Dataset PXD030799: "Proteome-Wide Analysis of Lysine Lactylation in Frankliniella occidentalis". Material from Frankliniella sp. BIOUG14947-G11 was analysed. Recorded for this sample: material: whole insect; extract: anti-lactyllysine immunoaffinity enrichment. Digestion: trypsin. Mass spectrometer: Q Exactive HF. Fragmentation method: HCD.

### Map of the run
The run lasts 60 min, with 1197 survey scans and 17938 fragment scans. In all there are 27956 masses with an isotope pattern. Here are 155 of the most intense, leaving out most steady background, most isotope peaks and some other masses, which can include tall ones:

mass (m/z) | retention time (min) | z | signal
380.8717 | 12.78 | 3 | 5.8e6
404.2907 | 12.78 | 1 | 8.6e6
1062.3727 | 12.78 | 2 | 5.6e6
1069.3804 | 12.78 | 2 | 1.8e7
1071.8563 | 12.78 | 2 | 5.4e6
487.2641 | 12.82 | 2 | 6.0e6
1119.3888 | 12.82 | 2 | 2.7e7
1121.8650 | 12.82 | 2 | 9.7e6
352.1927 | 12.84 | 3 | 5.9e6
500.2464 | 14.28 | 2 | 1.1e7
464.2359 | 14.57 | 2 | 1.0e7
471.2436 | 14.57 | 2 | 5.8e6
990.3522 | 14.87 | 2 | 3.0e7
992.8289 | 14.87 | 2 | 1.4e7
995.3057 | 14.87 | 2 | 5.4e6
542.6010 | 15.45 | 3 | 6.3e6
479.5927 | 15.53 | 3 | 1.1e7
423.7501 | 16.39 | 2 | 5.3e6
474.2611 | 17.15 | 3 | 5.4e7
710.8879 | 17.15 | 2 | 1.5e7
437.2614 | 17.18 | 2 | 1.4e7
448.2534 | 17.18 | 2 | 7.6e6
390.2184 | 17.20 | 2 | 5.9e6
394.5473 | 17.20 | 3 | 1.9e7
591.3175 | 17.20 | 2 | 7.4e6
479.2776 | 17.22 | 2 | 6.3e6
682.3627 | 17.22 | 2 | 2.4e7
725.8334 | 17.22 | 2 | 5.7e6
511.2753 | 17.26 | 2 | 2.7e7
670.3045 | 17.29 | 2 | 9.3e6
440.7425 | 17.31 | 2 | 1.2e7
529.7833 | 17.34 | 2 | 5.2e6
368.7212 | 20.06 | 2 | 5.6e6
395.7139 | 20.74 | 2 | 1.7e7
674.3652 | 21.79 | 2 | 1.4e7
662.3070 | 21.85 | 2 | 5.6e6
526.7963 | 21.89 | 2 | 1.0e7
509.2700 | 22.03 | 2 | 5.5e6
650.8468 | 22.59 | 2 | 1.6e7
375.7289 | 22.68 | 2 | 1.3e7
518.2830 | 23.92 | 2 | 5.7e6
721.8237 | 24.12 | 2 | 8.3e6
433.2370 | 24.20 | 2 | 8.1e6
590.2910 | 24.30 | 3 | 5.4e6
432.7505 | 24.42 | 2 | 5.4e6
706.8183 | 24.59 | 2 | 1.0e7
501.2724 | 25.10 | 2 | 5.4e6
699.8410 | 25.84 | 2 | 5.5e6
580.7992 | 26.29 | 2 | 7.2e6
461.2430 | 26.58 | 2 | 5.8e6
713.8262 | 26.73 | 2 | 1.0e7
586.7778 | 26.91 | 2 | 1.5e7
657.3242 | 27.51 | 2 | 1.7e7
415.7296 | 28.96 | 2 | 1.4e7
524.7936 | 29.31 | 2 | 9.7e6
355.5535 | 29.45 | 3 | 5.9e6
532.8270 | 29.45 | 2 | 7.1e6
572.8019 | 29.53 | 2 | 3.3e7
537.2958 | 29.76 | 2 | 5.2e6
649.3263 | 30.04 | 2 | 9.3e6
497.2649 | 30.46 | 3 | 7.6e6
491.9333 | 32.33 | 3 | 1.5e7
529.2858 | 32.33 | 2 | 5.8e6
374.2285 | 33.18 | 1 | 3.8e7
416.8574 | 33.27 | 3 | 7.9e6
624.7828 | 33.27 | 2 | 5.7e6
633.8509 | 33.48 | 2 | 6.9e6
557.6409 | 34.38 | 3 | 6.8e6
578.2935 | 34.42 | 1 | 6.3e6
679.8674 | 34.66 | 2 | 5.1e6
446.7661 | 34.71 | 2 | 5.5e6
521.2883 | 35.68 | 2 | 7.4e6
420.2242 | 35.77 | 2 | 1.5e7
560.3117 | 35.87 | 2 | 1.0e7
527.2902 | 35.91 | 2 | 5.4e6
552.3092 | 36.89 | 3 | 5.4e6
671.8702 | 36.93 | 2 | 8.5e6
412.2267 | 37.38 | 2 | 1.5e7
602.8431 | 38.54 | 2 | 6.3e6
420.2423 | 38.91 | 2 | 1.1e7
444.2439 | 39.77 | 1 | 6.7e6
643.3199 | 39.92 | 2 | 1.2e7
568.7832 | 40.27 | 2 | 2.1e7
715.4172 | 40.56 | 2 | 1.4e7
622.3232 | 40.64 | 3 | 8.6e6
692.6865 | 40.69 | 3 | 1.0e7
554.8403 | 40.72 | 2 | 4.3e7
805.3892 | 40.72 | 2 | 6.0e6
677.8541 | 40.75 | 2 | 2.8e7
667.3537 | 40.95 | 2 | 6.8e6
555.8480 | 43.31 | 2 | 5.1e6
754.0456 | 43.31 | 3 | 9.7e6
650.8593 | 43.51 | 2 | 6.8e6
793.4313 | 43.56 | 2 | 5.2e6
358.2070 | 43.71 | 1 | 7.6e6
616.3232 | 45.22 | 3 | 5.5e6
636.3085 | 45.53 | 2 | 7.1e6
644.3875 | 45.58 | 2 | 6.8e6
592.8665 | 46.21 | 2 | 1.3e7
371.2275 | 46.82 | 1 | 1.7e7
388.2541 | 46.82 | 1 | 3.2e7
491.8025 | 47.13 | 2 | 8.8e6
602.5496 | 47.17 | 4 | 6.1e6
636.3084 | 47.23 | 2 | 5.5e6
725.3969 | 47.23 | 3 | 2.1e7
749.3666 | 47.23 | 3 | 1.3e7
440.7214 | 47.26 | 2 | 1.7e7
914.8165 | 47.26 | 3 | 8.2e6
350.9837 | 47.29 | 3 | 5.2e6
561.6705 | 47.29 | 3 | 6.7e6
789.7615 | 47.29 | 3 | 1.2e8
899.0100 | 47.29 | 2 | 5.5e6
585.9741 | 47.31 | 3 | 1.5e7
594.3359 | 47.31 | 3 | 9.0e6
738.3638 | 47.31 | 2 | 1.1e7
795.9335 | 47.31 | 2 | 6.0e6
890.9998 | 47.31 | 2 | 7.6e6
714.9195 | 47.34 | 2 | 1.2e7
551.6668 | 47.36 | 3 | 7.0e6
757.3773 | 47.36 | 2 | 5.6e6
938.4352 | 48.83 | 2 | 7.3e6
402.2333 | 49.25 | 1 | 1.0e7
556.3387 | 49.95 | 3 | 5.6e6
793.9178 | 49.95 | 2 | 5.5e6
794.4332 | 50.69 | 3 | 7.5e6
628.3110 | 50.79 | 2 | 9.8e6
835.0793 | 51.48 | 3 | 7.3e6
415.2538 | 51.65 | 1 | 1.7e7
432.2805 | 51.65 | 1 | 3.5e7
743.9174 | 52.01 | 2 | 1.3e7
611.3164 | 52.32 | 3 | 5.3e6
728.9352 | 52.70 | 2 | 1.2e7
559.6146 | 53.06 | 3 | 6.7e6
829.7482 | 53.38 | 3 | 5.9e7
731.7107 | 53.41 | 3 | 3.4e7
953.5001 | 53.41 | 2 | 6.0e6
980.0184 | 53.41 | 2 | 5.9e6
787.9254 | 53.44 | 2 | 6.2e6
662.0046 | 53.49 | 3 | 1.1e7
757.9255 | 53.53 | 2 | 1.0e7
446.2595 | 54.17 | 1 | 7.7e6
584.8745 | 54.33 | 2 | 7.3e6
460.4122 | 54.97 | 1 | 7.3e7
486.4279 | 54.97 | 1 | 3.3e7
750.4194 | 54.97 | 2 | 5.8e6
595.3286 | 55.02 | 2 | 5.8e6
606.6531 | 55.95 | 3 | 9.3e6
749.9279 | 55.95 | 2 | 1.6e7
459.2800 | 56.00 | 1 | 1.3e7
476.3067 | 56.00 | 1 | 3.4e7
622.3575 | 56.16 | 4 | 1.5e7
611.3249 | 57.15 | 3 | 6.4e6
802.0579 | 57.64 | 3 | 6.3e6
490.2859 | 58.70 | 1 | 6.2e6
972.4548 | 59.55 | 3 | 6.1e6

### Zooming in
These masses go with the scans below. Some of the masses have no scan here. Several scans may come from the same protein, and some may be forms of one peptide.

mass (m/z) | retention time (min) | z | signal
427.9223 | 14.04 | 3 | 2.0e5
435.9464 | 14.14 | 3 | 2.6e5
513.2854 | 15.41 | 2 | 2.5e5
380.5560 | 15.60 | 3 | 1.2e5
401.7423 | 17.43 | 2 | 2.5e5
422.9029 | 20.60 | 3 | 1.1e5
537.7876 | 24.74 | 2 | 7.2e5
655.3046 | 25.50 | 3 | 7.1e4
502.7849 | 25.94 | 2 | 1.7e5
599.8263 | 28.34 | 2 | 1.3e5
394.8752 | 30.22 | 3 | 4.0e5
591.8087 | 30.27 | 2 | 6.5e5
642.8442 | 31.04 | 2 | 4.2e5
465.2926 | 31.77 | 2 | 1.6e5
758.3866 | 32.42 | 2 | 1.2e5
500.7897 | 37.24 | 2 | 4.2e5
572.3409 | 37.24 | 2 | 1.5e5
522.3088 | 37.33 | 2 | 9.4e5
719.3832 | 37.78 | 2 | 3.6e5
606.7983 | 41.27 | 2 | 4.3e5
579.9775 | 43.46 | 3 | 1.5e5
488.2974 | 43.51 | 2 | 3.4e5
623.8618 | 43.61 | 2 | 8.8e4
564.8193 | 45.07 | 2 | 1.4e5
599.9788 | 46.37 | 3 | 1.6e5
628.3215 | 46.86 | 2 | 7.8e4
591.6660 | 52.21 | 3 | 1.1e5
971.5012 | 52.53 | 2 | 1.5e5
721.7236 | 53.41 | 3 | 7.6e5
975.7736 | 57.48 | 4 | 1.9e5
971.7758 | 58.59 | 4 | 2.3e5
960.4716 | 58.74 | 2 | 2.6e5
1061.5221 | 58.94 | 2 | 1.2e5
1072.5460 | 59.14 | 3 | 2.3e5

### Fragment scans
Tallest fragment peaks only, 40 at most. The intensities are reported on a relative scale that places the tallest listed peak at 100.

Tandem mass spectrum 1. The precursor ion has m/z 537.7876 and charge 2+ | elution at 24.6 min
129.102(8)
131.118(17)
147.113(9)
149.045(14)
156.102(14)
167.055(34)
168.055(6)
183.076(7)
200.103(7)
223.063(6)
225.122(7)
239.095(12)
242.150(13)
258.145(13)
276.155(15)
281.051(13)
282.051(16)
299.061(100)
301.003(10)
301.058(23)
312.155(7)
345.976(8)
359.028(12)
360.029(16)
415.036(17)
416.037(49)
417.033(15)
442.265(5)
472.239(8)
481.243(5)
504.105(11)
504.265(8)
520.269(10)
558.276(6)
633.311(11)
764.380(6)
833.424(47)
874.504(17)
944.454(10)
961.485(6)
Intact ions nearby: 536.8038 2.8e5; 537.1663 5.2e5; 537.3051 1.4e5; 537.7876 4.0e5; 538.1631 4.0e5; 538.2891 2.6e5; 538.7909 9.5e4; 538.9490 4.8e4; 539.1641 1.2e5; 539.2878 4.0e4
Interpreted peaks:
y1 +K 147.113
y2 +E 276.155
y4 +LD 504.265
y5 +E 633.311
y6 +K[Lactyl] 833.424
y7 +Q 961.485
y7++ 481.243
b2 +LQ 242.150
b3 +K[Lactyl] 442.265
y1-H2O 129.102
y2-H2O 258.145
y7-NH3 944.454
y7-H2O++ 472.239
b2-NH3 225.122
internal-K[Lactyl]ELD 558.276
Candidate peptides:
1. LQK[Lactyl]ELDEK | highly likely

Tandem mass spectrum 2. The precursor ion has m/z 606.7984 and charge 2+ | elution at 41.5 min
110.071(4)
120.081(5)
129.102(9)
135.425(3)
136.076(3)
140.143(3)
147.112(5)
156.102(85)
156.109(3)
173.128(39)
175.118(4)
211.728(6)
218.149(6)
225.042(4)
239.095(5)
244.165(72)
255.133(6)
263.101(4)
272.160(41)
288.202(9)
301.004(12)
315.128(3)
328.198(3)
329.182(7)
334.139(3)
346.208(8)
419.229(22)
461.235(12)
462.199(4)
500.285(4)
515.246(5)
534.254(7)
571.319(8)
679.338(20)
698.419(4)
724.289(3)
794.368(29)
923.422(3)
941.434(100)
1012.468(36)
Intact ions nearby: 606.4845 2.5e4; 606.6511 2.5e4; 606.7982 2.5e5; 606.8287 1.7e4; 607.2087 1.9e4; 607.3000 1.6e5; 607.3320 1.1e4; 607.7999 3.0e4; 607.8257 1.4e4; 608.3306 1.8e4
Interpreted peaks:
y1 +K 147.112
y2 +A 218.149
y3 +Q 346.208
y4 +D 461.235
y6 +AF 679.338
y7 +D 794.368
y8 +F 941.434
y9 +A 1012.468
b2 +K[Lactyl]A 272.160
b3 +F 419.229
b4 +D 534.254
y1-H2O 129.102
y3-H2O 328.198
y3-NH3 329.182
y8-H2O 923.422
b2-NH3 255.133
a1 173.128
a2 244.165
internal-FD 263.101
internal-DQA 315.128
internal-AFD 334.139
internal-AFDQ 462.199
Imm-F 120.081
Candidate peptides:
1. K[Lactyl]AFDAFDQAK | highly likely

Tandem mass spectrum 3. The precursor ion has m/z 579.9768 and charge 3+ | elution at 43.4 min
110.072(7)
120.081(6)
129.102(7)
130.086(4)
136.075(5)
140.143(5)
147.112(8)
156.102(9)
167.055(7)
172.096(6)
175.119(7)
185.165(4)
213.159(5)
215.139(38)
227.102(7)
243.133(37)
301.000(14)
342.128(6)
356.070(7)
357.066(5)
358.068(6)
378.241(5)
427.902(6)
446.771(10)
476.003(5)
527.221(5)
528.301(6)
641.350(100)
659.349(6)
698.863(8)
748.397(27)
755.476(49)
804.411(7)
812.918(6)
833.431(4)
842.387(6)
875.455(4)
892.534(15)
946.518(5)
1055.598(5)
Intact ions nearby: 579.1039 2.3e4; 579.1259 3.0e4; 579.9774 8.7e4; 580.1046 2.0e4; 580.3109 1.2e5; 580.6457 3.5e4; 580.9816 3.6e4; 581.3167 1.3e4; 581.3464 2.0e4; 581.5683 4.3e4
Interpreted peaks:
y1 +R 175.119
y6 755.476
y6++ 378.241
y7 +H 892.534
y7++ 446.771
y8 +Y 1055.598
y8++ 528.301
y10++ +PE 641.350
y11++ +D 698.863
y12++ +V 748.397
y13++ +E 812.918
b2 +IE 243.133
y13-NH3++ 804.411
a2 215.139
internal-PE 227.102
internal-DPE 342.128
internal-PEYH 527.221
Imm-H 110.072
Imm-Y 136.075
Candidate peptides:
1. IEVDPEYHPK[Lactyl]IIGR | more likely than not

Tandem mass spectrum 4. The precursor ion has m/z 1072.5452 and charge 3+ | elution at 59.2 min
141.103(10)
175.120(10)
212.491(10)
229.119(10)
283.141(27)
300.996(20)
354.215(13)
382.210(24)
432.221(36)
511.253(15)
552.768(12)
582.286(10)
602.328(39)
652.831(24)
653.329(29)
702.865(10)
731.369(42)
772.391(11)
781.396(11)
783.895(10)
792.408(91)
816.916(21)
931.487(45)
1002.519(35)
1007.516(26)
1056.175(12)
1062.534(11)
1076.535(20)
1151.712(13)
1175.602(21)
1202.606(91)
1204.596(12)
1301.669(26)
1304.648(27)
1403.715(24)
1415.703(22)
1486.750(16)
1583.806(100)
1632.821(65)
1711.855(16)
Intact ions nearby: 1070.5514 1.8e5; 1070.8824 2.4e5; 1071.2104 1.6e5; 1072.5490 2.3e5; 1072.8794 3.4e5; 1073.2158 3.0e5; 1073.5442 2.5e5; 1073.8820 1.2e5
Interpreted peaks:
y1 +R 175.120
y3 +EQ 432.221
y5 +GI 602.328
y6 +E 731.369
y7 +K[Lactyl] 931.487
y8 +A 1002.519
y10 +EA 1202.606
y11 +V 1301.669
y12 +N 1415.703
y13 +A 1486.750
y14 +P 1583.806
y14++ 792.408
y16 +GA 1711.855
b10 1076.535
b11 +V 1175.602
b12 +E 1304.648
b12++ 652.831
b13 +V 1403.715
b15++ +TG 781.396
b16 +A 1632.821
b16++ 816.916
b20++ 1007.516
y14-NH3++ 783.895
b15-H2O++ 772.391
internal-LD 229.119
internal-PAN 283.141
internal-PANV 382.210
internal-PANVE 511.253
internal-PANVEA 582.286
b12++ 13C 653.329
Candidate peptides:
1. LSPADQHLDVVEVTGAPANVEAAK[Lactyl]EGIEQR | highly likely

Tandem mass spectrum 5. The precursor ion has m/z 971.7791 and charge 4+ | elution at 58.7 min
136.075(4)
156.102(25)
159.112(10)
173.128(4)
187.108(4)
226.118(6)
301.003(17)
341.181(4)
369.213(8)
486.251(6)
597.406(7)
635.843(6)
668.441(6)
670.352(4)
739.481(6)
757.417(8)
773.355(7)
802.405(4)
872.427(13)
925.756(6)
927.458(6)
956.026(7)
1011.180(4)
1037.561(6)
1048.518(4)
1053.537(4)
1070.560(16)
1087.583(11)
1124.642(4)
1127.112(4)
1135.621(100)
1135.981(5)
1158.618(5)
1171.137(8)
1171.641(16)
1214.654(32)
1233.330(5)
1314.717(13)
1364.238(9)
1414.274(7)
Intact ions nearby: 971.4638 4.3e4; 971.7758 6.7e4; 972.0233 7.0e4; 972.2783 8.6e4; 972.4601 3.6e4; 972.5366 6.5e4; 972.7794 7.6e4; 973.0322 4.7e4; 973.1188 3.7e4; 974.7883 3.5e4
Interpreted peaks:
y5 597.406
y6 +A 668.441
y7 +A 739.481
y10 +EQQ 1124.642
y17++ 956.026
y18++ +Y 1037.561
y20++ +PV 1135.621
y20+++ 757.417
y21++ +A 1171.137
y22++ +S 1214.654
y23++ +K[Lactyl] 1314.717
y24++ +V 1364.238
y32+++ 1233.330
b2 +SV 187.108
y20-NH3++ 1127.112
a2 159.112
internal-PQ 226.118
internal-PQYQQQ 773.355
Imm-Y 136.075
y21++ 13C 1171.641
Candidate peptides:
1. SVPQYQQQVVVK[Lactyl]SAPVYSQVHHVVEQQAAPVLLR | about even

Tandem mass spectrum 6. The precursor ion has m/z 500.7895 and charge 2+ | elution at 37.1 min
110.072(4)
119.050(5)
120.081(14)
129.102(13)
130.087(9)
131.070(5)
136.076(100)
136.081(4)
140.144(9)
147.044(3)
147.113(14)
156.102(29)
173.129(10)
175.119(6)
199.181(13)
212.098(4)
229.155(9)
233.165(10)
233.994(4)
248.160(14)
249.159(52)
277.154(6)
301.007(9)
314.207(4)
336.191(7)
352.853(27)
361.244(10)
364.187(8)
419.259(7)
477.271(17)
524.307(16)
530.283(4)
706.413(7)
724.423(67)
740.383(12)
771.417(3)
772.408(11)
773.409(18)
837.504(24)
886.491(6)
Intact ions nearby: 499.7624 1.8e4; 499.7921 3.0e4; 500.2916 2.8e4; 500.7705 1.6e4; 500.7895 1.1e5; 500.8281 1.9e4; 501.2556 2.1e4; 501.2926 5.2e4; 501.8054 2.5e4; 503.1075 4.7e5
Interpreted peaks:
y1 +K 147.113
y2 +T 248.160
y3 +L 361.244
y4 +Y 524.307
y5 +K[Lactyl] 724.423
y6 +L 837.504
y6++ 419.259
b2 +YL 277.154
b3 +K[Lactyl] 477.271
y1-H2O 129.102
y1-NH3 130.087
y5-H2O 706.413
a2 249.159
internal-LK[Lactyl] 314.207
internal-K[Lactyl]Y-CO 336.191
internal-K[Lactyl]Y 364.187
Imm-Y 136.076
Candidate peptides:
1. YLK[Lactyl]YLTK | highly likely

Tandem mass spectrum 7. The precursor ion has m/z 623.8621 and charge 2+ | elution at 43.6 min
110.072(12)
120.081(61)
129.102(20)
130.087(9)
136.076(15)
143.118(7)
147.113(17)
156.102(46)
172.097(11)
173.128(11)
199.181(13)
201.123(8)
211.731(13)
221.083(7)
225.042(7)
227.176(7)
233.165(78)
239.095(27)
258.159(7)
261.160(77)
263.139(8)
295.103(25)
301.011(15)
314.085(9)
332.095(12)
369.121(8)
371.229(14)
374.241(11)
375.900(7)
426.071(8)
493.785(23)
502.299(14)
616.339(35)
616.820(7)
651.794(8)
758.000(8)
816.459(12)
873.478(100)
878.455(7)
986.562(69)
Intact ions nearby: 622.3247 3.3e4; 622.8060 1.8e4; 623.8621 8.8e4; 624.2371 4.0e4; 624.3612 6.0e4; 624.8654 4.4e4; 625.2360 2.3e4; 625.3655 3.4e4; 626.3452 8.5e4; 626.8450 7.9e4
Interpreted peaks:
y1 +K 147.113
y5 502.299
y6 +N 616.339
y7 +K[Lactyl] 816.459
y9 +IG 986.562
y9++ 493.785
b2 +FL 261.160
b3 +I 374.241
b8 873.478
y1-H2O 129.102
y1-NH3 130.087
a2 233.165
internal-LI-CO 199.181
internal-LI 227.176
internal-IGK[Lactyl] 371.229
Imm-F 120.081
Candidate peptides:
1. FLIGK[Lactyl]NGANIK | highly likely

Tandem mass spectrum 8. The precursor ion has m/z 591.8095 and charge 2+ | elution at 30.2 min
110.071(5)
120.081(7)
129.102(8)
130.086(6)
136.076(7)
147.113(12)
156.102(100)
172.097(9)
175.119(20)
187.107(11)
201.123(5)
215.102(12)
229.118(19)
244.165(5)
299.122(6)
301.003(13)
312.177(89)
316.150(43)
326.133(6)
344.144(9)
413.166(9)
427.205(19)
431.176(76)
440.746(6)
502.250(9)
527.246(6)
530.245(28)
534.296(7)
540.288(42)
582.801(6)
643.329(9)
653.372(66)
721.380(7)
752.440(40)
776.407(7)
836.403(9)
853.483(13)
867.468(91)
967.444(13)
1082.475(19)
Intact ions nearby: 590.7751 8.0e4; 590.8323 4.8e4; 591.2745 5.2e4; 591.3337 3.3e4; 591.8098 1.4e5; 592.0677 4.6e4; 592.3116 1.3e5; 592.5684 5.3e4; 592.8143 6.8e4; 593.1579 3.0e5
Interpreted peaks:
y1 +R 175.119
y2 +H 312.177
y3 +D 427.205
y4 +I 540.288
y5 +I 653.372
y6 +V 752.440
y7 +D 867.468
y8++ +K[Lactyl] 534.296
b2 +DK[Lactyl] 316.150
b3 +D 431.176
b4 +V 530.245
b5 +I 643.329
b2-NH3 299.122
b3-H2O 413.166
a4 502.250
precursor-H2O++ 582.801
internal-DV-CO 187.107
internal-ID-CO 201.123
internal-DV 215.102
internal-ID 229.118
Imm-H 110.071
Candidate peptides:
1. DK[Lactyl]DVIIDHR | highly likely

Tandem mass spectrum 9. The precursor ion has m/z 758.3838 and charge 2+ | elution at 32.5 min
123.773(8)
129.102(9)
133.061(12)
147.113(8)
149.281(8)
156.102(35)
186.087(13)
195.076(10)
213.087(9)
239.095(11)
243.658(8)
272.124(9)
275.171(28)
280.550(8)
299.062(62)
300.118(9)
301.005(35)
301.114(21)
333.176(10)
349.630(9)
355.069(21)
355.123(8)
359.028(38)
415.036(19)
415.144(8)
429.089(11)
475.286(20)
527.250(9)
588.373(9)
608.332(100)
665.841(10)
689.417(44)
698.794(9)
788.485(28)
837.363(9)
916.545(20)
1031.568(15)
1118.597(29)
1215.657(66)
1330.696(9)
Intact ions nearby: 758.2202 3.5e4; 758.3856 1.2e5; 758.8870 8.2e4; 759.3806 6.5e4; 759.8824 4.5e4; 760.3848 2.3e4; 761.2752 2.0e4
Interpreted peaks:
y1 +K 147.113
y3 +GA 275.171
y4 +K[Lactyl] 475.286
y5 +L 588.373
y6 +T 689.417
y7 +V 788.485
y8 +Q 916.545
y9 +D 1031.568
y10 +S 1118.597
y11 +P 1215.657
y11++ 608.332
y12++ +D 665.841
b2 +AN 186.087
b3 +D 301.114
y1-H2O 129.102
internal-DP 213.087
internal-DPS 300.118
internal-DPSD 415.144
Candidate peptides:
1. ANDPSDQVTLK[Lactyl]GAK | highly likely

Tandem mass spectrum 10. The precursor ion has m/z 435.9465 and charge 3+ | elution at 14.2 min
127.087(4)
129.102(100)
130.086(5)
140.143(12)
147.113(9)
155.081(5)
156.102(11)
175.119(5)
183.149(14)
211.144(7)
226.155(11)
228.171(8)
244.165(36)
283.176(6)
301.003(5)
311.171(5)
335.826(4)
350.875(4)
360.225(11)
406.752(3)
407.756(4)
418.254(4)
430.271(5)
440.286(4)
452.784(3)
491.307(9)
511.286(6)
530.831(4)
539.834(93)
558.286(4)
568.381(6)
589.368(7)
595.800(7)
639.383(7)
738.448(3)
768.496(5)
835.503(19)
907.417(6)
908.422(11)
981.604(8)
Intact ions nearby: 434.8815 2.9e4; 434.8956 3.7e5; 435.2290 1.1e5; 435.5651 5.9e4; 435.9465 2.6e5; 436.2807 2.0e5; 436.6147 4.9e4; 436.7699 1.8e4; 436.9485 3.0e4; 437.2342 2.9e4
Interpreted peaks:
y1 +K 147.113
y2 +P 244.165
y4 +PV 440.286
y5 +K 568.381
y6 +K[Lactyl] 768.496
y9 +GGV 981.604
y9++ 491.307
y10++ +P 539.834
y10+++ 360.225
y11++ +V 589.368
b2 +KV 228.171
b7 738.448
y1-H2O 129.102
y1-NH3 130.086
y2-H2O 226.155
b2-NH3 211.144
precursor-NH3+++ 430.271
internal-PG-CO 127.087
internal-PG 155.081
internal-VPGG 311.171
internal-PGGVK[Lactyl] 511.286
internal-PGGVK[Lactyl]K 639.383
Candidate peptides:
1. KVPGGVK[Lactyl]KPVPK | highly likely

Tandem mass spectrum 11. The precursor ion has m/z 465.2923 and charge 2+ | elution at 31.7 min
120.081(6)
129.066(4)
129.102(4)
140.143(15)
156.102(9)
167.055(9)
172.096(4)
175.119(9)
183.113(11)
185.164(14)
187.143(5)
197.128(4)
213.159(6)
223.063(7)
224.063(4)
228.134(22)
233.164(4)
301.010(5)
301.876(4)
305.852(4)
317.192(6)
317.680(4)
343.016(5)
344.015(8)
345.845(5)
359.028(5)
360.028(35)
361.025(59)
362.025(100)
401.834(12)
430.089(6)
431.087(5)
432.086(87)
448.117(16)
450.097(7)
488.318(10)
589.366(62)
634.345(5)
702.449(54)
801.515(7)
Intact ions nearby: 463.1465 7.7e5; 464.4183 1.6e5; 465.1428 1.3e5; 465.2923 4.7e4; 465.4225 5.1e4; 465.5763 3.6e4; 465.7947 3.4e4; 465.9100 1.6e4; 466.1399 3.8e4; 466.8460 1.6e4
Interpreted peaks:
y1 +R 175.119
y3 +K[Lactyl]I 488.318
y4 +T 589.366
y5 +I 702.449
y6 +V 801.515
b2 +GA 129.066
b3 +V 228.134
Candidate peptides:
1. GAVITK[Lactyl]IR | highly likely

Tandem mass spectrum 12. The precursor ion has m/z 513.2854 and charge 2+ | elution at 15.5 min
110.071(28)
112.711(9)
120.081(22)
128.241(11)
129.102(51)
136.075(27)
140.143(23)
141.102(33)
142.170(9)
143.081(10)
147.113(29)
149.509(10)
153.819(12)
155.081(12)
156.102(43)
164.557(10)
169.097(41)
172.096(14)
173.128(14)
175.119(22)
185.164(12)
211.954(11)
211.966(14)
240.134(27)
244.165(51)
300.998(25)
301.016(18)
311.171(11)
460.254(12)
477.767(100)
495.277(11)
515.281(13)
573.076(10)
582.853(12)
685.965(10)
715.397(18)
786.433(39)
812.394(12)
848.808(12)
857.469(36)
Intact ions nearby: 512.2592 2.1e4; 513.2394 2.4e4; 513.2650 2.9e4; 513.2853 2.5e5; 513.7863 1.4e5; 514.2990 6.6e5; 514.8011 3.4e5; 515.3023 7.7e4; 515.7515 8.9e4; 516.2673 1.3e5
Interpreted peaks:
y1 +K 147.113
y2 +P 244.165
y5 +AAE 515.281
y6 +K[Lactyl] 715.397
y7 +A 786.433
y8 +A 857.469
y9++ +P 477.767
b2 +AP 169.097
b3 +A 240.134
b4 +A 311.171
y1-H2O 129.102
a2 141.102
internal-AA 143.081
Candidate peptides:
1. APAAK[Lactyl]AAEPK | highly likely

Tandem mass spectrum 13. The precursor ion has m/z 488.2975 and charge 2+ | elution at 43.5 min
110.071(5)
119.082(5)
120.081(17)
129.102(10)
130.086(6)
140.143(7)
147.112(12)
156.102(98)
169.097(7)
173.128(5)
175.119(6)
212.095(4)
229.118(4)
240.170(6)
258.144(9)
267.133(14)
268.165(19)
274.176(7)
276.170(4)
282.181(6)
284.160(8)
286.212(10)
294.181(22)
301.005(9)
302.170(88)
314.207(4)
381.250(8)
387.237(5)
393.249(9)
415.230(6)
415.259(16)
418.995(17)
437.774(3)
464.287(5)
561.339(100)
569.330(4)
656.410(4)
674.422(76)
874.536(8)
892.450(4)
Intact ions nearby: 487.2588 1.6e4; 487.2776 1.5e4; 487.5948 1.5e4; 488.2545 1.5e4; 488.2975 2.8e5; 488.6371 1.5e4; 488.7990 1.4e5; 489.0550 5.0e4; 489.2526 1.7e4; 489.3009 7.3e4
Interpreted peaks:
y1 +K 147.112
y2 +F 294.181
y3 +V 393.249
y4 +A 464.287
y5 +P 561.339
y6 +I 674.422
y7 +K[Lactyl] 874.536
y7++ 437.774
b2 +TK[Lactyl] 302.170
y1-H2O 129.102
y1-NH3 130.086
y2-H2O 276.170
b2-H2O 284.160
a2 274.176
internal-PA 169.097
internal-PAV 268.165
internal-IPA 282.181
internal-K[Lactyl]I-CO 286.212
internal-K[Lactyl]I 314.207
internal-IPAV 381.250
Imm-F 120.081
Candidate peptides:
1. TK[Lactyl]IPAVFK | highly likely

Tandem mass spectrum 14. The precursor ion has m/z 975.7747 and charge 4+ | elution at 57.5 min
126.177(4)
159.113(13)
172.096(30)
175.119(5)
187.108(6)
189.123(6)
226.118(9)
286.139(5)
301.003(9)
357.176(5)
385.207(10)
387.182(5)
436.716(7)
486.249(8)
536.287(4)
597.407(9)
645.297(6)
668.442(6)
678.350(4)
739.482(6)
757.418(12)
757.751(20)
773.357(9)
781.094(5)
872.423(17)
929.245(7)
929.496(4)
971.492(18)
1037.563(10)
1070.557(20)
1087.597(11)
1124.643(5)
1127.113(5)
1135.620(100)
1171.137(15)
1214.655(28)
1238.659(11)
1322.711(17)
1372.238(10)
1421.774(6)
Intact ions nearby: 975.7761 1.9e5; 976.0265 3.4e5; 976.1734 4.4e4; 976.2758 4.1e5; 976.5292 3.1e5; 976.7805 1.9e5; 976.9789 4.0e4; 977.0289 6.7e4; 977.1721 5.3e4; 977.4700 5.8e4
Interpreted peaks:
y1 +R 175.119
y5 597.407
y6 +A 668.442
y7 +A 739.482
y10 +EQQ 1124.643
y18++ 1037.563
y20++ +PV 1135.620
y20+++ 757.418
y21++ +A 1171.137
y21+++ 781.094
y22++ +S 1214.655
b2 +SV 187.108
y20-NH3++ 1127.113
a2 159.113
internal-PQ 226.118
internal-QQ[Deamidated]V 357.176
internal-PQYQQ 645.297
y20+++ 13C 757.751
Candidate peptides:
1. SVPQYQQQ[Deamidated]VVVK[hydroxyisobutyryl]SAPVYSQVHHVVEQQAAPVLLR via the M+1 peak | less likely
2. SVPQYQ[Deamidated]QQVVVK[hydroxyisobutyryl]SAPVYSQVHHVVEQQAAPVLLR via the M+1 peak | less likely
3. SVPQ[Deamidated]YQQQVVVK[hydroxyisobutyryl]SAPVYSQVHHVVEQQAAPVLLR via the M+1 peak | less likely
4. SVPQYQQ[Deamidated]QVVVK[hydroxyisobutyryl]SAPVYSQVHHVVEQQAAPVLLR via the M+1 peak | less likely

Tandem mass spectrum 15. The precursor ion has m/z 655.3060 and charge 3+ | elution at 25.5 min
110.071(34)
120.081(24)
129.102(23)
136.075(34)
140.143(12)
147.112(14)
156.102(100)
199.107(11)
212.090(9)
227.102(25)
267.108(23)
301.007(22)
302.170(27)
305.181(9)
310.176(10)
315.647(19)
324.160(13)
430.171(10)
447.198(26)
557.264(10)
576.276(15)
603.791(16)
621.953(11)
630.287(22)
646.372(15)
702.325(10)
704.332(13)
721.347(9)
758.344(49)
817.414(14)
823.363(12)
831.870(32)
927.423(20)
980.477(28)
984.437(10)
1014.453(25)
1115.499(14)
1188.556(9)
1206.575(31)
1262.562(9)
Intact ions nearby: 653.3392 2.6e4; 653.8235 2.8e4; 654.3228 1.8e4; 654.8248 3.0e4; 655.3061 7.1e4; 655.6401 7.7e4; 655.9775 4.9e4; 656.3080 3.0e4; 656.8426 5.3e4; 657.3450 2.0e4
Interpreted peaks:
y1 +K 147.112
y2 +Y 310.176
y4 +HE 576.276
y5 +Q 704.332
y6 +I 817.414
y7 +Y 980.477
y9 +PE 1206.575
y9++ 603.791
b2 +HE 267.108
b3 +Y 430.171
b4 +K[Lactyl] 630.287
b4++ 315.647
b5 +Q 758.344
b7 +PE 984.437
y1-H2O 129.102
y9-H2O 1188.556
internal-PE-CO 199.107
internal-PE 227.102
Imm-H 110.071
Imm-Y 136.075
Candidate peptides:
1. HEYK[Lactyl]QPEYIQHEYK | highly likely

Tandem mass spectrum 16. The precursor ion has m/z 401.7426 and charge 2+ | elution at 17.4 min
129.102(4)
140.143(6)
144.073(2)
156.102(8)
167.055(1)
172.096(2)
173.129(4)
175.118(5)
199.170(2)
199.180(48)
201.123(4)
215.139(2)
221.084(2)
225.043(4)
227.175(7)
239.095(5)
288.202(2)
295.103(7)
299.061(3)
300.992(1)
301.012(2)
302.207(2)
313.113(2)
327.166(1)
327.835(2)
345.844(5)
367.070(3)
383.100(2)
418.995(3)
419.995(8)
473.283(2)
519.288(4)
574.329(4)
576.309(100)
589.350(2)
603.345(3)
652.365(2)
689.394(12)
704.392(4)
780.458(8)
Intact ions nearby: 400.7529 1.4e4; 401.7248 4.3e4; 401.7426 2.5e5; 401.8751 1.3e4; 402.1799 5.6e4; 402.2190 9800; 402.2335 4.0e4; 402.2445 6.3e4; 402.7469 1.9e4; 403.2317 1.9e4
Interpreted peaks:
y1 +R 175.118
y4 +SK[Lactyl]G 519.288
y5 +G 576.309
y6 +I 689.394
b2 +LI 227.175
a2 199.180
Candidate peptides:
1. LIGSK[Lactyl]GR | more likely than not

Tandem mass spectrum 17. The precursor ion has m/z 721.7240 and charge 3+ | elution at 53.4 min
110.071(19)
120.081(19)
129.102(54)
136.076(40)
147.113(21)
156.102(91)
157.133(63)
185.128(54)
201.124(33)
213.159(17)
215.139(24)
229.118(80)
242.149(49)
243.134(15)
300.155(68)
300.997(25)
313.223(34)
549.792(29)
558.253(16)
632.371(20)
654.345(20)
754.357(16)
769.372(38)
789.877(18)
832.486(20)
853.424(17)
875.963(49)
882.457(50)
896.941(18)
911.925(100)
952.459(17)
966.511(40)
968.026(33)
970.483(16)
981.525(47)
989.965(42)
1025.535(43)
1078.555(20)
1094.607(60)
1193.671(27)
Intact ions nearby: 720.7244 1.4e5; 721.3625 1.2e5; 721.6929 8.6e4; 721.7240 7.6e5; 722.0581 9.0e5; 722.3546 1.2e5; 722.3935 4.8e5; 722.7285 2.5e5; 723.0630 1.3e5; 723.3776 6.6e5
Interpreted peaks:
y1 +K 147.113
y5 654.345
y6 +D 769.372
y7 +L 882.457
y8 +V 981.525
y9 +L 1094.607
y10 +V 1193.671
y14++ 875.963
y16++ +AL 968.026
y17++ +D 1025.535
b2 +ID 229.118
b3 +A 300.155
b8 970.483
y1-H2O 129.102
a2 201.124
internal-AL-CO 157.133
internal-AL 185.128
internal-VL 213.159
internal-NENK[Lactyl] 558.253
Imm-Y 136.076
Candidate peptides:
1. IDALNENK[Lactyl]VLVLDTDYKK | highly likely

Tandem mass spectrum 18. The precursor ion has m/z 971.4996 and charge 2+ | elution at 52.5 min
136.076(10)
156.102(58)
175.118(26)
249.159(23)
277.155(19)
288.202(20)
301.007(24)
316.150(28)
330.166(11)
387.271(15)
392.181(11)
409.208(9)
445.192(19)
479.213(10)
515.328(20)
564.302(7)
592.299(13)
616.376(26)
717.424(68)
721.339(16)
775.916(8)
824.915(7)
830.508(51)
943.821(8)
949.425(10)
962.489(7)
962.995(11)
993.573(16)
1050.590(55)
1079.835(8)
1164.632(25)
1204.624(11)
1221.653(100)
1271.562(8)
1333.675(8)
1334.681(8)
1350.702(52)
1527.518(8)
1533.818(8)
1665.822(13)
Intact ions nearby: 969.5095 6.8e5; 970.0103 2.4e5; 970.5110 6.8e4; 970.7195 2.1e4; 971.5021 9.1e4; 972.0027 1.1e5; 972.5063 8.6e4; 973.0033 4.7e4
Interpreted peaks:
y1 +R 175.118
y2 +L 288.202
y3 +V 387.271
y4 +Q 515.328
y5 +T 616.376
y6 +T 717.424
y7 +I 830.508
y8 +Y 993.573
y9 +G 1050.590
y10 +N 1164.632
y11 +G 1221.653
y12 +E 1350.702
y13++ +K[Lactyl] 775.916
b2 +LY 277.155
b3 +D 392.181
b4 +K[Lactyl] 592.299
b5 +E 721.339
b8 +GNG 949.425
y11-NH3 1204.624
y12-NH3 1333.675
y14-NH3++ 824.915
a2 249.159
a4 564.302
precursor-H2O++ 962.489
internal-DK[Lactyl] 316.150
internal-K[Lactyl]E 330.166
internal-DK[Lactyl]E 445.192
internal-YDK[Lactyl] 479.213
Imm-Y 136.076
precursor-H2O++ 13C 962.995
y12-NH3 13C 1334.681
Candidate peptides:
1. LYDK[Lactyl]EGNGYITTQVLR | highly likely

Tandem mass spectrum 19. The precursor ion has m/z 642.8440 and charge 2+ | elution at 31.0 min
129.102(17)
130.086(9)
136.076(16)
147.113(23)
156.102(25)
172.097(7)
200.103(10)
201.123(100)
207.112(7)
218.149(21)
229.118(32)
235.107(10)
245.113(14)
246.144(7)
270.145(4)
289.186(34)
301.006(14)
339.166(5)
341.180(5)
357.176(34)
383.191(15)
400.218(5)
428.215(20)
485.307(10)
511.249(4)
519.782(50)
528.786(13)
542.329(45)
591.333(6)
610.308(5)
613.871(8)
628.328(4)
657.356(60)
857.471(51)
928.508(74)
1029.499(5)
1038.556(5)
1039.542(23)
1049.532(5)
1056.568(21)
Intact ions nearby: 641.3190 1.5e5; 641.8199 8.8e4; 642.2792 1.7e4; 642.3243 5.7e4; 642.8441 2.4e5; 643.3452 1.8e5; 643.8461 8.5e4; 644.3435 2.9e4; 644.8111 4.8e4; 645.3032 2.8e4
Interpreted peaks:
y1 +K 147.113
y2 +A 218.149
y3 +A 289.186
y5 +PV 485.307
y6 +G 542.329
y7 +D 657.356
y8 +K[Lactyl] 857.471
y9 +A 928.508
y10 +Q 1056.568
y10++ 528.786
b2 +DI 229.118
b3 +Q 357.176
b4 +A 428.215
b5 +K[Lactyl] 628.328
y1-H2O 129.102
y1-NH3 130.086
y10-H2O 1038.556
y10-NH3 1039.542
y10-H2O++ 519.782
b3-H2O 339.166
b10-H2O 1049.532
a2 201.123
a4 400.218
internal-QA 200.103
Candidate peptides:
1. DIQAK[Lactyl]DGPVAAK | highly likely

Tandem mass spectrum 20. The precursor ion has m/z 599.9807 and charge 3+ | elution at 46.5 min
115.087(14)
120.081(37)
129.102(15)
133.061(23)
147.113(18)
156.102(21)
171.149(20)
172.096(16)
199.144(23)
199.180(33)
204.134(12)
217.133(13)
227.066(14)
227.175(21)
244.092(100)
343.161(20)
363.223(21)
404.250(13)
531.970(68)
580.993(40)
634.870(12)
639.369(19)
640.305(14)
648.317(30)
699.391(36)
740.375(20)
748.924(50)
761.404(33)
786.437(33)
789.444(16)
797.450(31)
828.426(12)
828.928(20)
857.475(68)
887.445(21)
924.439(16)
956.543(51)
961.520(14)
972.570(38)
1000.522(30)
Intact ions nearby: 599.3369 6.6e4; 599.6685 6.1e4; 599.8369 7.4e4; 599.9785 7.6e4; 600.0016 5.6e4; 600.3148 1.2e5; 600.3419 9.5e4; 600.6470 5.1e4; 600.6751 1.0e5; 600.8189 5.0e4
Interpreted peaks:
y1 +K 147.113
y4 +VSA 404.250
y6 +ED 648.317
y7 +I 761.404
y9 +SI 961.520
y14++ 828.426
b8 924.439
y1-H2O 129.102
a2 115.087
y14++ 13C 828.928
Candidate peptides:
1. AAK[Lactyl]EHVESIIEDVSAK | about even

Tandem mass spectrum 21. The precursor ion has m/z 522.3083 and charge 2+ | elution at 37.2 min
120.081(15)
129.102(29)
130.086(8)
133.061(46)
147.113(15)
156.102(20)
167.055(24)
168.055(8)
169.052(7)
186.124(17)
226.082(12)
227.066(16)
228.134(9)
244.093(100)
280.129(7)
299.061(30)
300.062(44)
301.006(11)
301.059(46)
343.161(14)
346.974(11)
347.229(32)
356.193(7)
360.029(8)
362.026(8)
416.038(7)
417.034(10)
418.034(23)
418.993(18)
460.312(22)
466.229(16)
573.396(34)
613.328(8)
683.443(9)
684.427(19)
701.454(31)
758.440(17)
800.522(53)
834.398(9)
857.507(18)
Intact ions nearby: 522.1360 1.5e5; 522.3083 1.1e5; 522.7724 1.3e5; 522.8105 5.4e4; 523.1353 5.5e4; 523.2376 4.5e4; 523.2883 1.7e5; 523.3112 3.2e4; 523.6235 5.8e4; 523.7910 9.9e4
Interpreted peaks:
y1 +K 147.113
y2 +K[Lactyl] 347.229
y3 +L 460.312
y4 +L 573.396
y5 +Q 701.454
y6 +V 800.522
b2 +DQ 244.093
b3 +V 343.161
y1-H2O 129.102
y1-NH3 130.086
y5-NH3 684.427
b2-H2O 226.082
b2-NH3 227.066
internal-QV 228.134
internal-QVQ 356.193
Candidate peptides:
1. DQVQLLK[Lactyl]K | highly likely

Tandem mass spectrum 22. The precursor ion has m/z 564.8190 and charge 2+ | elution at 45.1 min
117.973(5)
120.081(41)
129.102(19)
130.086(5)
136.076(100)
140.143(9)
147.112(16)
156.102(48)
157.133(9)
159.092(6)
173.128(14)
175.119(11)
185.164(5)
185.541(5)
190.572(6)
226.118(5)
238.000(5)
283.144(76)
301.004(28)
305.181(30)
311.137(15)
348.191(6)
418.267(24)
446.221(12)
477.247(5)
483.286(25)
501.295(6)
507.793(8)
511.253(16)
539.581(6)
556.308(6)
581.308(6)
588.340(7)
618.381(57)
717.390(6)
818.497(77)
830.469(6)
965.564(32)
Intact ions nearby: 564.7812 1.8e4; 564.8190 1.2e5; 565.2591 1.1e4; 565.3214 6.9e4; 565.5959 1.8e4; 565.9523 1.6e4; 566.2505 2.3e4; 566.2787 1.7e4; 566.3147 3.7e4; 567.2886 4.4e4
Interpreted peaks:
y1 +K 147.112
y3 +GT 305.181
y4 +I 418.267
y6 +SL 618.381
y7 +K[Lactyl] 818.497
y8 +F 965.564
y8++ 483.286
b2 +YF 311.137
b3 +K[Lactyl] 511.253
y1-H2O 129.102
y1-NH3 130.086
a2 283.144
precursor-NH3++ 556.308
internal-FK[Lactyl] 348.191
Imm-F 120.081
Imm-Y 136.076
Candidate peptides:
1. YFK[Lactyl]SLIGTK | highly likely

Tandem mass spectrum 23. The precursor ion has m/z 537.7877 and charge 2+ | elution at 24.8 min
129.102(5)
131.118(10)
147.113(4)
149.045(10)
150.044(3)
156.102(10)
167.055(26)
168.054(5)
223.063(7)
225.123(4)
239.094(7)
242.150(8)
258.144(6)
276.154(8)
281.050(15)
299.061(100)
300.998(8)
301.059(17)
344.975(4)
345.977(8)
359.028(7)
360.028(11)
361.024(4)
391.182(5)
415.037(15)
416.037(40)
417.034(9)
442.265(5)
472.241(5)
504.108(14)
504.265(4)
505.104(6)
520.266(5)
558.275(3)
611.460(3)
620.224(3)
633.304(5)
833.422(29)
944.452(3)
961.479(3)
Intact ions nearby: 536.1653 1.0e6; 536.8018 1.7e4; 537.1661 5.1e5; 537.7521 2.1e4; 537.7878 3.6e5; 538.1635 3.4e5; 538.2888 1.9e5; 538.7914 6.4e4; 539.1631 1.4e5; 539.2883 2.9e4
The same precursor as scan 1 and at about the same time. The peaks in common include scan 1's b2, b3, y1, y2, y4, y5, y6 and y7.
Interpreted peaks:
y1 +K 147.113
y2 +E 276.154
y3 +D 391.182
y4 +L 504.265
y5 +E 633.304
y6 +K[Lactyl] 833.422
y7 +Q 961.479
b2 +LQ 242.150
b3 +K[Lactyl] 442.265
y1-H2O 129.102
y2-H2O 258.144
y7-NH3 944.452
y7-H2O++ 472.241
b2-NH3 225.123
internal-K[Lactyl]ELD 558.275
Candidate peptides:
1. LQK[Lactyl]ELDEK | highly likely

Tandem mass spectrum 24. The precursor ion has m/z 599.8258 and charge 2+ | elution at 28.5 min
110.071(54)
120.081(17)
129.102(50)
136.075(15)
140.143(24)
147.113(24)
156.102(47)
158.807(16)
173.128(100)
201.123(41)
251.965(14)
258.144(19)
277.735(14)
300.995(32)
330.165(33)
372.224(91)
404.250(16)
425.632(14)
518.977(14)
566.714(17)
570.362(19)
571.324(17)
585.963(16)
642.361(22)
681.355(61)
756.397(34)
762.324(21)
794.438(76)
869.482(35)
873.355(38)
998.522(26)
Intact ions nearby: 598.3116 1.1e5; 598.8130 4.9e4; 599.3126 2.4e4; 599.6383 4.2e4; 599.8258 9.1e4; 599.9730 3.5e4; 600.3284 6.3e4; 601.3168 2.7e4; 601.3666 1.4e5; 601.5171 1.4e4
Interpreted peaks:
y1 +K 147.113
y3 +PQ 372.224
y5 +AQ 571.324
y6 +A 642.361
y7 +N 756.397
y8 +L 869.482
y9 +E 998.522
b2 +SL 201.123
b3 +E 330.165
y1-H2O 129.102
y2-NH3 258.144
b7-H2O 681.355
a2 173.128
Candidate peptides:
1. SLELNAAQPQK | almost certain

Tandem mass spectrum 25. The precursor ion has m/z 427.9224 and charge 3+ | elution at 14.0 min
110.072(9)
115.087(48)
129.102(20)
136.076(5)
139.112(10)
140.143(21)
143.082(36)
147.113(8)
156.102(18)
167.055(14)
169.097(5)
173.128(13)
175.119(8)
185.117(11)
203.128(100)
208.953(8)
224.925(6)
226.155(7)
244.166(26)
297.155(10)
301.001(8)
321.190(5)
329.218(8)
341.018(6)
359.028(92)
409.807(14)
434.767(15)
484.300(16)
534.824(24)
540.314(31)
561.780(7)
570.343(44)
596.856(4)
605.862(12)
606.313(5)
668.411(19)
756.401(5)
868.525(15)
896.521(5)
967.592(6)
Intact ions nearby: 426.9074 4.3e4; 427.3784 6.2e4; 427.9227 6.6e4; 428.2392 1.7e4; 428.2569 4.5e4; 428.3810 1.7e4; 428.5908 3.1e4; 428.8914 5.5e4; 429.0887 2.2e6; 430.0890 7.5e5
Interpreted peaks:
y1 +K 147.113
y2 +P 244.166
y5 +PAQ 540.314
y6 +K 668.411
y7 +K[Lactyl] 868.525
y7++ 434.767
y8 +V 967.592
y8++ 484.300
y9++ +T 534.824
y10++ +A 570.343
y11++ +A 605.862
b2 +AA 143.082
y1-H2O 129.102
y2-H2O 226.155
y11-H2O++ 596.856
b4-H2O 297.155
a2 115.087
internal-PA 169.097
internal-K[Lactyl]K 329.218
Candidate peptides:
1. AAATVK[Lactyl]KPAQPK | highly likely

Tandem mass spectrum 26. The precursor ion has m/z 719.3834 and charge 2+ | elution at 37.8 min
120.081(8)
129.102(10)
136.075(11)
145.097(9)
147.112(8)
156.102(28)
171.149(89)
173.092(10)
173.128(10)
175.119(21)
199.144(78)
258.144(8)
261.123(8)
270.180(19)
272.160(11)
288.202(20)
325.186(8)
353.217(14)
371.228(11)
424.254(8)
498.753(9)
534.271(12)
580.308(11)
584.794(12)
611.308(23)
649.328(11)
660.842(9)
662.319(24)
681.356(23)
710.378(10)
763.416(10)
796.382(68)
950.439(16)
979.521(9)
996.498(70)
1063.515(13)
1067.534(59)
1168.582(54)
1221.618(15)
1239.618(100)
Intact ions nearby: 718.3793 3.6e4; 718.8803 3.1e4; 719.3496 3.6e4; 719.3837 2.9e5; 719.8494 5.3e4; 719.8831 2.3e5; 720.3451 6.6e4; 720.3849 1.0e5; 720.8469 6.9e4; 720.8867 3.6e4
Interpreted peaks:
y1 +R 175.119
y2 +L 288.202
y4 +YE 580.308
y5 +T 681.356
y6 +D 796.382
y7 +K[Lactyl] 996.498
y7++ 498.753
y8 +A 1067.534
y8++ 534.271
y9 +T 1168.582
y9++ 584.794
y10 +A 1239.618
b2 +VV 199.144
b3 +A 270.180
b4 +T 371.228
y10-H2O 1221.618
y10-H2O++ 611.308
y11-H2O++ 660.842
b4-H2O 353.217
b5-H2O 424.254
a2 171.149
precursor-H2O++ 710.378
internal-AT-CO 145.097
internal-AT 173.092
internal-AK[Lactyl] 272.160
Imm-Y 136.075
Candidate peptides:
1. VVATAK[Lactyl]DTYELR | highly likely

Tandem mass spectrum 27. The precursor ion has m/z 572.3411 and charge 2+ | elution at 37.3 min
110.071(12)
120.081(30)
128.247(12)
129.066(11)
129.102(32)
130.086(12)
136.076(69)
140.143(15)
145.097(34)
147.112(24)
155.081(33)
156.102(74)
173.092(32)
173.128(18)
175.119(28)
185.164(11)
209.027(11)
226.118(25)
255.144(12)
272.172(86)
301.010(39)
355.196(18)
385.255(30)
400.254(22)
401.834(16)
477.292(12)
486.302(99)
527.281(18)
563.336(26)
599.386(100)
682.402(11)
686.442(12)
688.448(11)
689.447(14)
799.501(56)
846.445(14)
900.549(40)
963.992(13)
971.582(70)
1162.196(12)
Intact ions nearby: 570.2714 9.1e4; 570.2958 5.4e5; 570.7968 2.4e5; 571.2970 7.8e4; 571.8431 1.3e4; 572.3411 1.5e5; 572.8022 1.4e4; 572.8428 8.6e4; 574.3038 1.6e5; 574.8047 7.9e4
Interpreted peaks:
y1 +R 175.119
y2 +P 272.172
y3 +I 385.255
y4 +T 486.302
y5 +I 599.386
y6 +K[Lactyl] 799.501
y6++ 400.254
y7 +T 900.549
y8 +A 971.582
b2 +AT 173.092
y2-NH3 255.144
y8-H2O++ 477.292
b2-H2O 155.081
b3-H2O 226.118
b5-H2O 527.281
a2 145.097
precursor-H2O++ 563.336
Candidate peptides:
1. ATATK[Lactyl]ITIPR | highly likely

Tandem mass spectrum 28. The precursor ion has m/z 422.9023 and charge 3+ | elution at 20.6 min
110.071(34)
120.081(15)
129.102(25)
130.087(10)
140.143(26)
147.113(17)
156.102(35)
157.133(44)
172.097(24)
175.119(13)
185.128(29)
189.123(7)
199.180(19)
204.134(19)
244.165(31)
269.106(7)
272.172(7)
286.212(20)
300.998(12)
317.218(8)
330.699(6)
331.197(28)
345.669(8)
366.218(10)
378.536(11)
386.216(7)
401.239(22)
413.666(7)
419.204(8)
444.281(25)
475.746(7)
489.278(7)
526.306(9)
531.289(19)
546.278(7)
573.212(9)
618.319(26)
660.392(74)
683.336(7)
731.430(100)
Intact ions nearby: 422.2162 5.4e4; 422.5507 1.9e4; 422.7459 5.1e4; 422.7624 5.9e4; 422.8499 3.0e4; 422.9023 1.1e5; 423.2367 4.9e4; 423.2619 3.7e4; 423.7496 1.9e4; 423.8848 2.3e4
Interpreted peaks:
y1 +K 147.113
y2 +G 204.134
y3 +I 317.218
y8++ 526.306
b5++ 345.669
b6++ +F 419.204
b7++ +L 475.746
y1-H2O 129.102
y1-NH3 130.087
Imm-H 110.071
Imm-F 120.081
Candidate peptides:
1. SQHHK[Lactyl]FLIGK | more likely than not

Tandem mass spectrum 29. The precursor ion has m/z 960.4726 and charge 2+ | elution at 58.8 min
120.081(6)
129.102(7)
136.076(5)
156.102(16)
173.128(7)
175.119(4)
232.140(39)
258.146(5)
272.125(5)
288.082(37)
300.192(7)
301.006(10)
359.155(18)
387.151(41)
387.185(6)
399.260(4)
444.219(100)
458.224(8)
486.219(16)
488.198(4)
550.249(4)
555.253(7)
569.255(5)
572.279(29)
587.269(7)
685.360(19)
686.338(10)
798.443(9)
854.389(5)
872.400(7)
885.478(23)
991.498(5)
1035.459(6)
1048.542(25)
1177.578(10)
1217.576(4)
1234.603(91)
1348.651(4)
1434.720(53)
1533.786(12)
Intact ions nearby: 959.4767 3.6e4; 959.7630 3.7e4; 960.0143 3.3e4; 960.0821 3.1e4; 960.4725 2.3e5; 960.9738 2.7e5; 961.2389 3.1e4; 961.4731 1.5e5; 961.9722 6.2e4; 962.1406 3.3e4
Interpreted peaks:
y1 +R 175.119
y2 +G 232.140
y4 +PD 444.219
y5 +Q 572.279
y6 +L 685.360
y7 +L 798.443
y8 +S 885.478
y9 +Y 1048.542
y10 +E 1177.578
y11 +G 1234.603
y12 +K[Lactyl] 1434.720
y13 +V 1533.786
b3 +DGD 288.082
b4 +V 387.151
b5 +V 486.219
b6 +K[Lactyl] 686.338
b8 +GE 872.400
b9 +Y 1035.459
b12 +SLL 1348.651
y5-NH3 555.253
b8-H2O 854.389
b11-H2O 1217.576
a4 359.155
a5 458.224
internal-K[Lactyl]G 258.146
internal-GDV 272.125
internal-VK[Lactyl] 300.192
internal-K[Lactyl]GE 387.185
internal-VVK[Lactyl] 399.260
internal-K[Lactyl]GEY 550.249
Imm-Y 136.076
Candidate peptides:
1. DGDVVK[Lactyl]GEYSLLQPDGR | highly likely

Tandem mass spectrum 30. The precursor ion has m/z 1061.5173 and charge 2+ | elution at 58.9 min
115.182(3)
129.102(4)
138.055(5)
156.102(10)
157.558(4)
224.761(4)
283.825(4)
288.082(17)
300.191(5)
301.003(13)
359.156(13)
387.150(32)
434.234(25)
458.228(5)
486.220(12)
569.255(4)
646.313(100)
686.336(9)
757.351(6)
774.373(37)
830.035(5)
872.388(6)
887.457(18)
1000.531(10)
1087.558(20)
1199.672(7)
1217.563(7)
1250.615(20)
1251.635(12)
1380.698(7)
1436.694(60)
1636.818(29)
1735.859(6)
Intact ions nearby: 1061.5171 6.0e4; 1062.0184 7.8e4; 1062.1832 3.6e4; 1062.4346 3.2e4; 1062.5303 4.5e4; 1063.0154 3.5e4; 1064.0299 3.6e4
Interpreted peaks:
y4 434.234
y6 +PD 646.313
y7 +Q 774.373
y8 +L 887.457
y9 +L 1000.531
y10 +S 1087.558
y11 +Y 1250.615
y13 +GE 1436.694
y14 +K[Lactyl] 1636.818
y15 +V 1735.859
b3 +DGD 288.082
b4 +V 387.150
b5 +V 486.220
b6 +K[Lactyl] 686.336
b8 +GE 872.388
y7-NH3 757.351
b11-H2O 1217.563
a4 359.156
internal-VK[Lactyl] 300.191
Candidate peptides:
1. DGDVVK[Lactyl]GEYSLLQPDGTTR | highly likely

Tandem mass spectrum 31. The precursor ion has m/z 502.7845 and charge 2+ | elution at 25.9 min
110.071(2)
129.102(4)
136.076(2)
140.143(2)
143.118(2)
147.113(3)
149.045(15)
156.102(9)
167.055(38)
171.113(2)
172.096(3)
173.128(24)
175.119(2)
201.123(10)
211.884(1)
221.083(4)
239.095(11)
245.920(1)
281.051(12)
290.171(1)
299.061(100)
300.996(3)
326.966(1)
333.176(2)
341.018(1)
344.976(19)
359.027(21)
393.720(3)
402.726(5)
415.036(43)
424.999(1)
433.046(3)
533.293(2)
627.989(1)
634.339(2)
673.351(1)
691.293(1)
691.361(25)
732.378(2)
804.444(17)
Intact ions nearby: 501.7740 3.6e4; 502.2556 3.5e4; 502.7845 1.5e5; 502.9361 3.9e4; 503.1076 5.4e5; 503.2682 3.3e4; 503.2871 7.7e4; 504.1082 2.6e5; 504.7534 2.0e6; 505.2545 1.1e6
Interpreted peaks:
y1 +K 147.113
y3 +GE 333.176
y4 +K[Lactyl] 533.293
y5 +T 634.339
y6 +G 691.361
y7 +I 804.444
y7++ 402.726
b2 +SL 201.123
y1-H2O 129.102
y6-H2O 673.351
y7-H2O++ 393.720
a2 173.128
Candidate peptides:
1. SLIGTK[Lactyl]GEK | highly likely

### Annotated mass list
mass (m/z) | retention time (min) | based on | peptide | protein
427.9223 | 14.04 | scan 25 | AAATVK[Lactyl]KPAQPK | Large ribosomal subunit protein eL22 (A0A6J1T1Q7)
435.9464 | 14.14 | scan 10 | KVPGGVK[Lactyl]KPVPK | Large ribosomal subunit protein eL22 (A0A6J1T1Q7)
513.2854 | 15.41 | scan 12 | APAAK[Lactyl]AAEPK | Large ribosomal subunit protein eL22 (A0A6J1T1Q7)
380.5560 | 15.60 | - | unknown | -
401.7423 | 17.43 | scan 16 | LIGSK[Lactyl]GR (uncertain) | Vigilin (A0A6J1RST5), if the peptide is right
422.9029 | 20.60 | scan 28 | SQHHK[Lactyl]FLIGK (uncertain) | Vigilin (A0A6J1RST5), if the peptide is right
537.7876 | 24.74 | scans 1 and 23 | LQK[Lactyl]ELDEK | Carboxylic ester hydrolase (A0A6J1SW47)
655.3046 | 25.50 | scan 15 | HEYK[Lactyl]QPEYIQHEYK | Cardiomyopathy-associated protein 5-like (A0A6J1TMW2)
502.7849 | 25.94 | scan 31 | SLIGTK[Lactyl]GEK | Vigilin (A0A6J1RST5)
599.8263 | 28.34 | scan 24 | SLELNAAQPQK | Uncharacterized protein LOC113208077 (A0A6J1SN44)
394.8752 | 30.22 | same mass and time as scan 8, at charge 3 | DK[Lactyl]DVIIDHR | Vigilin (A0A6J1RST5)
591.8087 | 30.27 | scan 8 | DK[Lactyl]DVIIDHR | Vigilin (A0A6J1RST5)
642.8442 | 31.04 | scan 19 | DIQAK[Lactyl]DGPVAAK | Uncharacterized protein LOC113208077 (A0A6J1SN44)
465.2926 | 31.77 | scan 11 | GAVITK[Lactyl]IR | Vigilin (A0A6J1RST5)
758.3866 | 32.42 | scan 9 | ANDPSDQVTLK[Lactyl]GAK | Vigilin (A0A6J1RST5)
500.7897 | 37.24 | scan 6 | YLK[Lactyl]YLTK | Large ribosomal subunit protein eL22 (A0A6J1T1Q7)
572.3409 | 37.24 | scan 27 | ATATK[Lactyl]ITIPR | Vigilin (A0A6J1RST5)
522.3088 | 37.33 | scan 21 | DQVQLLK[Lactyl]K | Troponin C, isoallergen Bla g 6.0101-like (A0A9C6U7P3)
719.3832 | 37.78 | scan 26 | VVATAK[Lactyl]DTYELR | Large ribosomal subunit protein eL22 (A0A6J1T1Q7)
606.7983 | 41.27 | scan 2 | K[Lactyl]AFDAFDQAK | Troponin C, isoallergen Bla g 6.0101-like (A0A9C6U7P3)
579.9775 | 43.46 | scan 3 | IEVDPEYHPK[Lactyl]IIGR (uncertain) | Vigilin (A0A6J1RST5), if the peptide is right
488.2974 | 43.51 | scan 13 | TK[Lactyl]IPAVFK | LGB of Bos taurus, a contaminant
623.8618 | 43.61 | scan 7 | FLIGK[Lactyl]NGANIK | Vigilin (A0A6J1RST5)
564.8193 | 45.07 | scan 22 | YFK[Lactyl]SLIGTK | Vigilin (A0A6J1RST5)
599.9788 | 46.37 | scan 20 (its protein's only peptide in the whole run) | AAK[Lactyl]EHVESIIEDVSAK (only a guess) | Uncharacterized protein LOC113208203 (A0A9C6WWJ7), if the peptide is right (rests on one peptide)
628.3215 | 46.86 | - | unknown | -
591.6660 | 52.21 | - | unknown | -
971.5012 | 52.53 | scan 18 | LYDK[Lactyl]EGNGYITTQVLR | Troponin C, isoallergen Bla g 6.0101-like (A0A9C6U7P3)
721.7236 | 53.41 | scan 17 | IDALNENK[Lactyl]VLVLDTDYKK | LGB of Bos taurus, a contaminant
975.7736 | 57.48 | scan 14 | SVPQYQQQ[Deamidated]VVVK[hydroxyisobutyryl]SAPVYSQVHHVVEQQAAPVLLR via the M+1 peak (only a guess) | Uncharacterized protein LOC113208077 (A0A6J1SN44), if the peptide is right
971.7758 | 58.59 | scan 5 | SVPQYQQQVVVK[Lactyl]SAPVYSQVHHVVEQQAAPVLLR (only a guess) | Uncharacterized protein LOC113208077 (A0A6J1SN44), if the peptide is right
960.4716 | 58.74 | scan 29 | DGDVVK[Lactyl]GEYSLLQPDGR | Cardiomyopathy-associated protein 5-like (A0A6J1TMW2)
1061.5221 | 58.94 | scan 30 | DGDVVK[Lactyl]GEYSLLQPDGTTR | a variant or close relative of Cardiomyopathy-associated protein 5-like (A0A6J1TMW2)
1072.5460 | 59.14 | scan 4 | LSPADQHLDVVEVTGAPANVEAAK[Lactyl]EGIEQR | Vigilin (A0A6J1RST5)

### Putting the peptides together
- Scans 2, 18 and 21: 3 peptides of Troponin C, isoallergen Bla g 6.0101-like (LOC127749669, A0A9C6U7P3, Frankliniella occidentalis). These scans cover residues 7-23 and 94-109 of its 153 residues.
- Scans 4, 7, 8, 9, 11, 22, 27 and 31: 8 peptides of Vigilin (LOC113201772, A0A6J1RST5, Frankliniella occidentalis). These scans cover residues 164-173, 490-510, 722-732, 821-834, 979-1008 and 1043-1050 of its 1257 residues. Scans 3, 16 and 28 may belong here too.
- Scans 6, 10, 12, 25 and 26: 5 peptides of Large ribosomal subunit protein eL22 (LOC113211375, A0A6J1T1Q7, Frankliniella occidentalis). These scans cover residues 52-61, 93-116, 194-200 and 214-225 of its 241 residues.
- Scans 13 and 17: 2 peptides of Beta-lactoglobulin (LGB, P02754, Bos taurus), a common contaminant. These scans cover residues 92-117 of its 178 residues.
- Scans 15, 29 and 30: 3 peptides of Cardiomyopathy-associated protein 5-like (LOC113218460, A0A6J1TMW2, Frankliniella occidentalis) or of its close relatives.
- Scans 19 and 24: 2 peptides of Uncharacterized protein LOC113208077 (LOC113208077, A0A6J1SN44, Frankliniella occidentalis). These scans cover residues 227-238 and 280-290 of its 301 residues. Scans 5 and 14 may belong here too.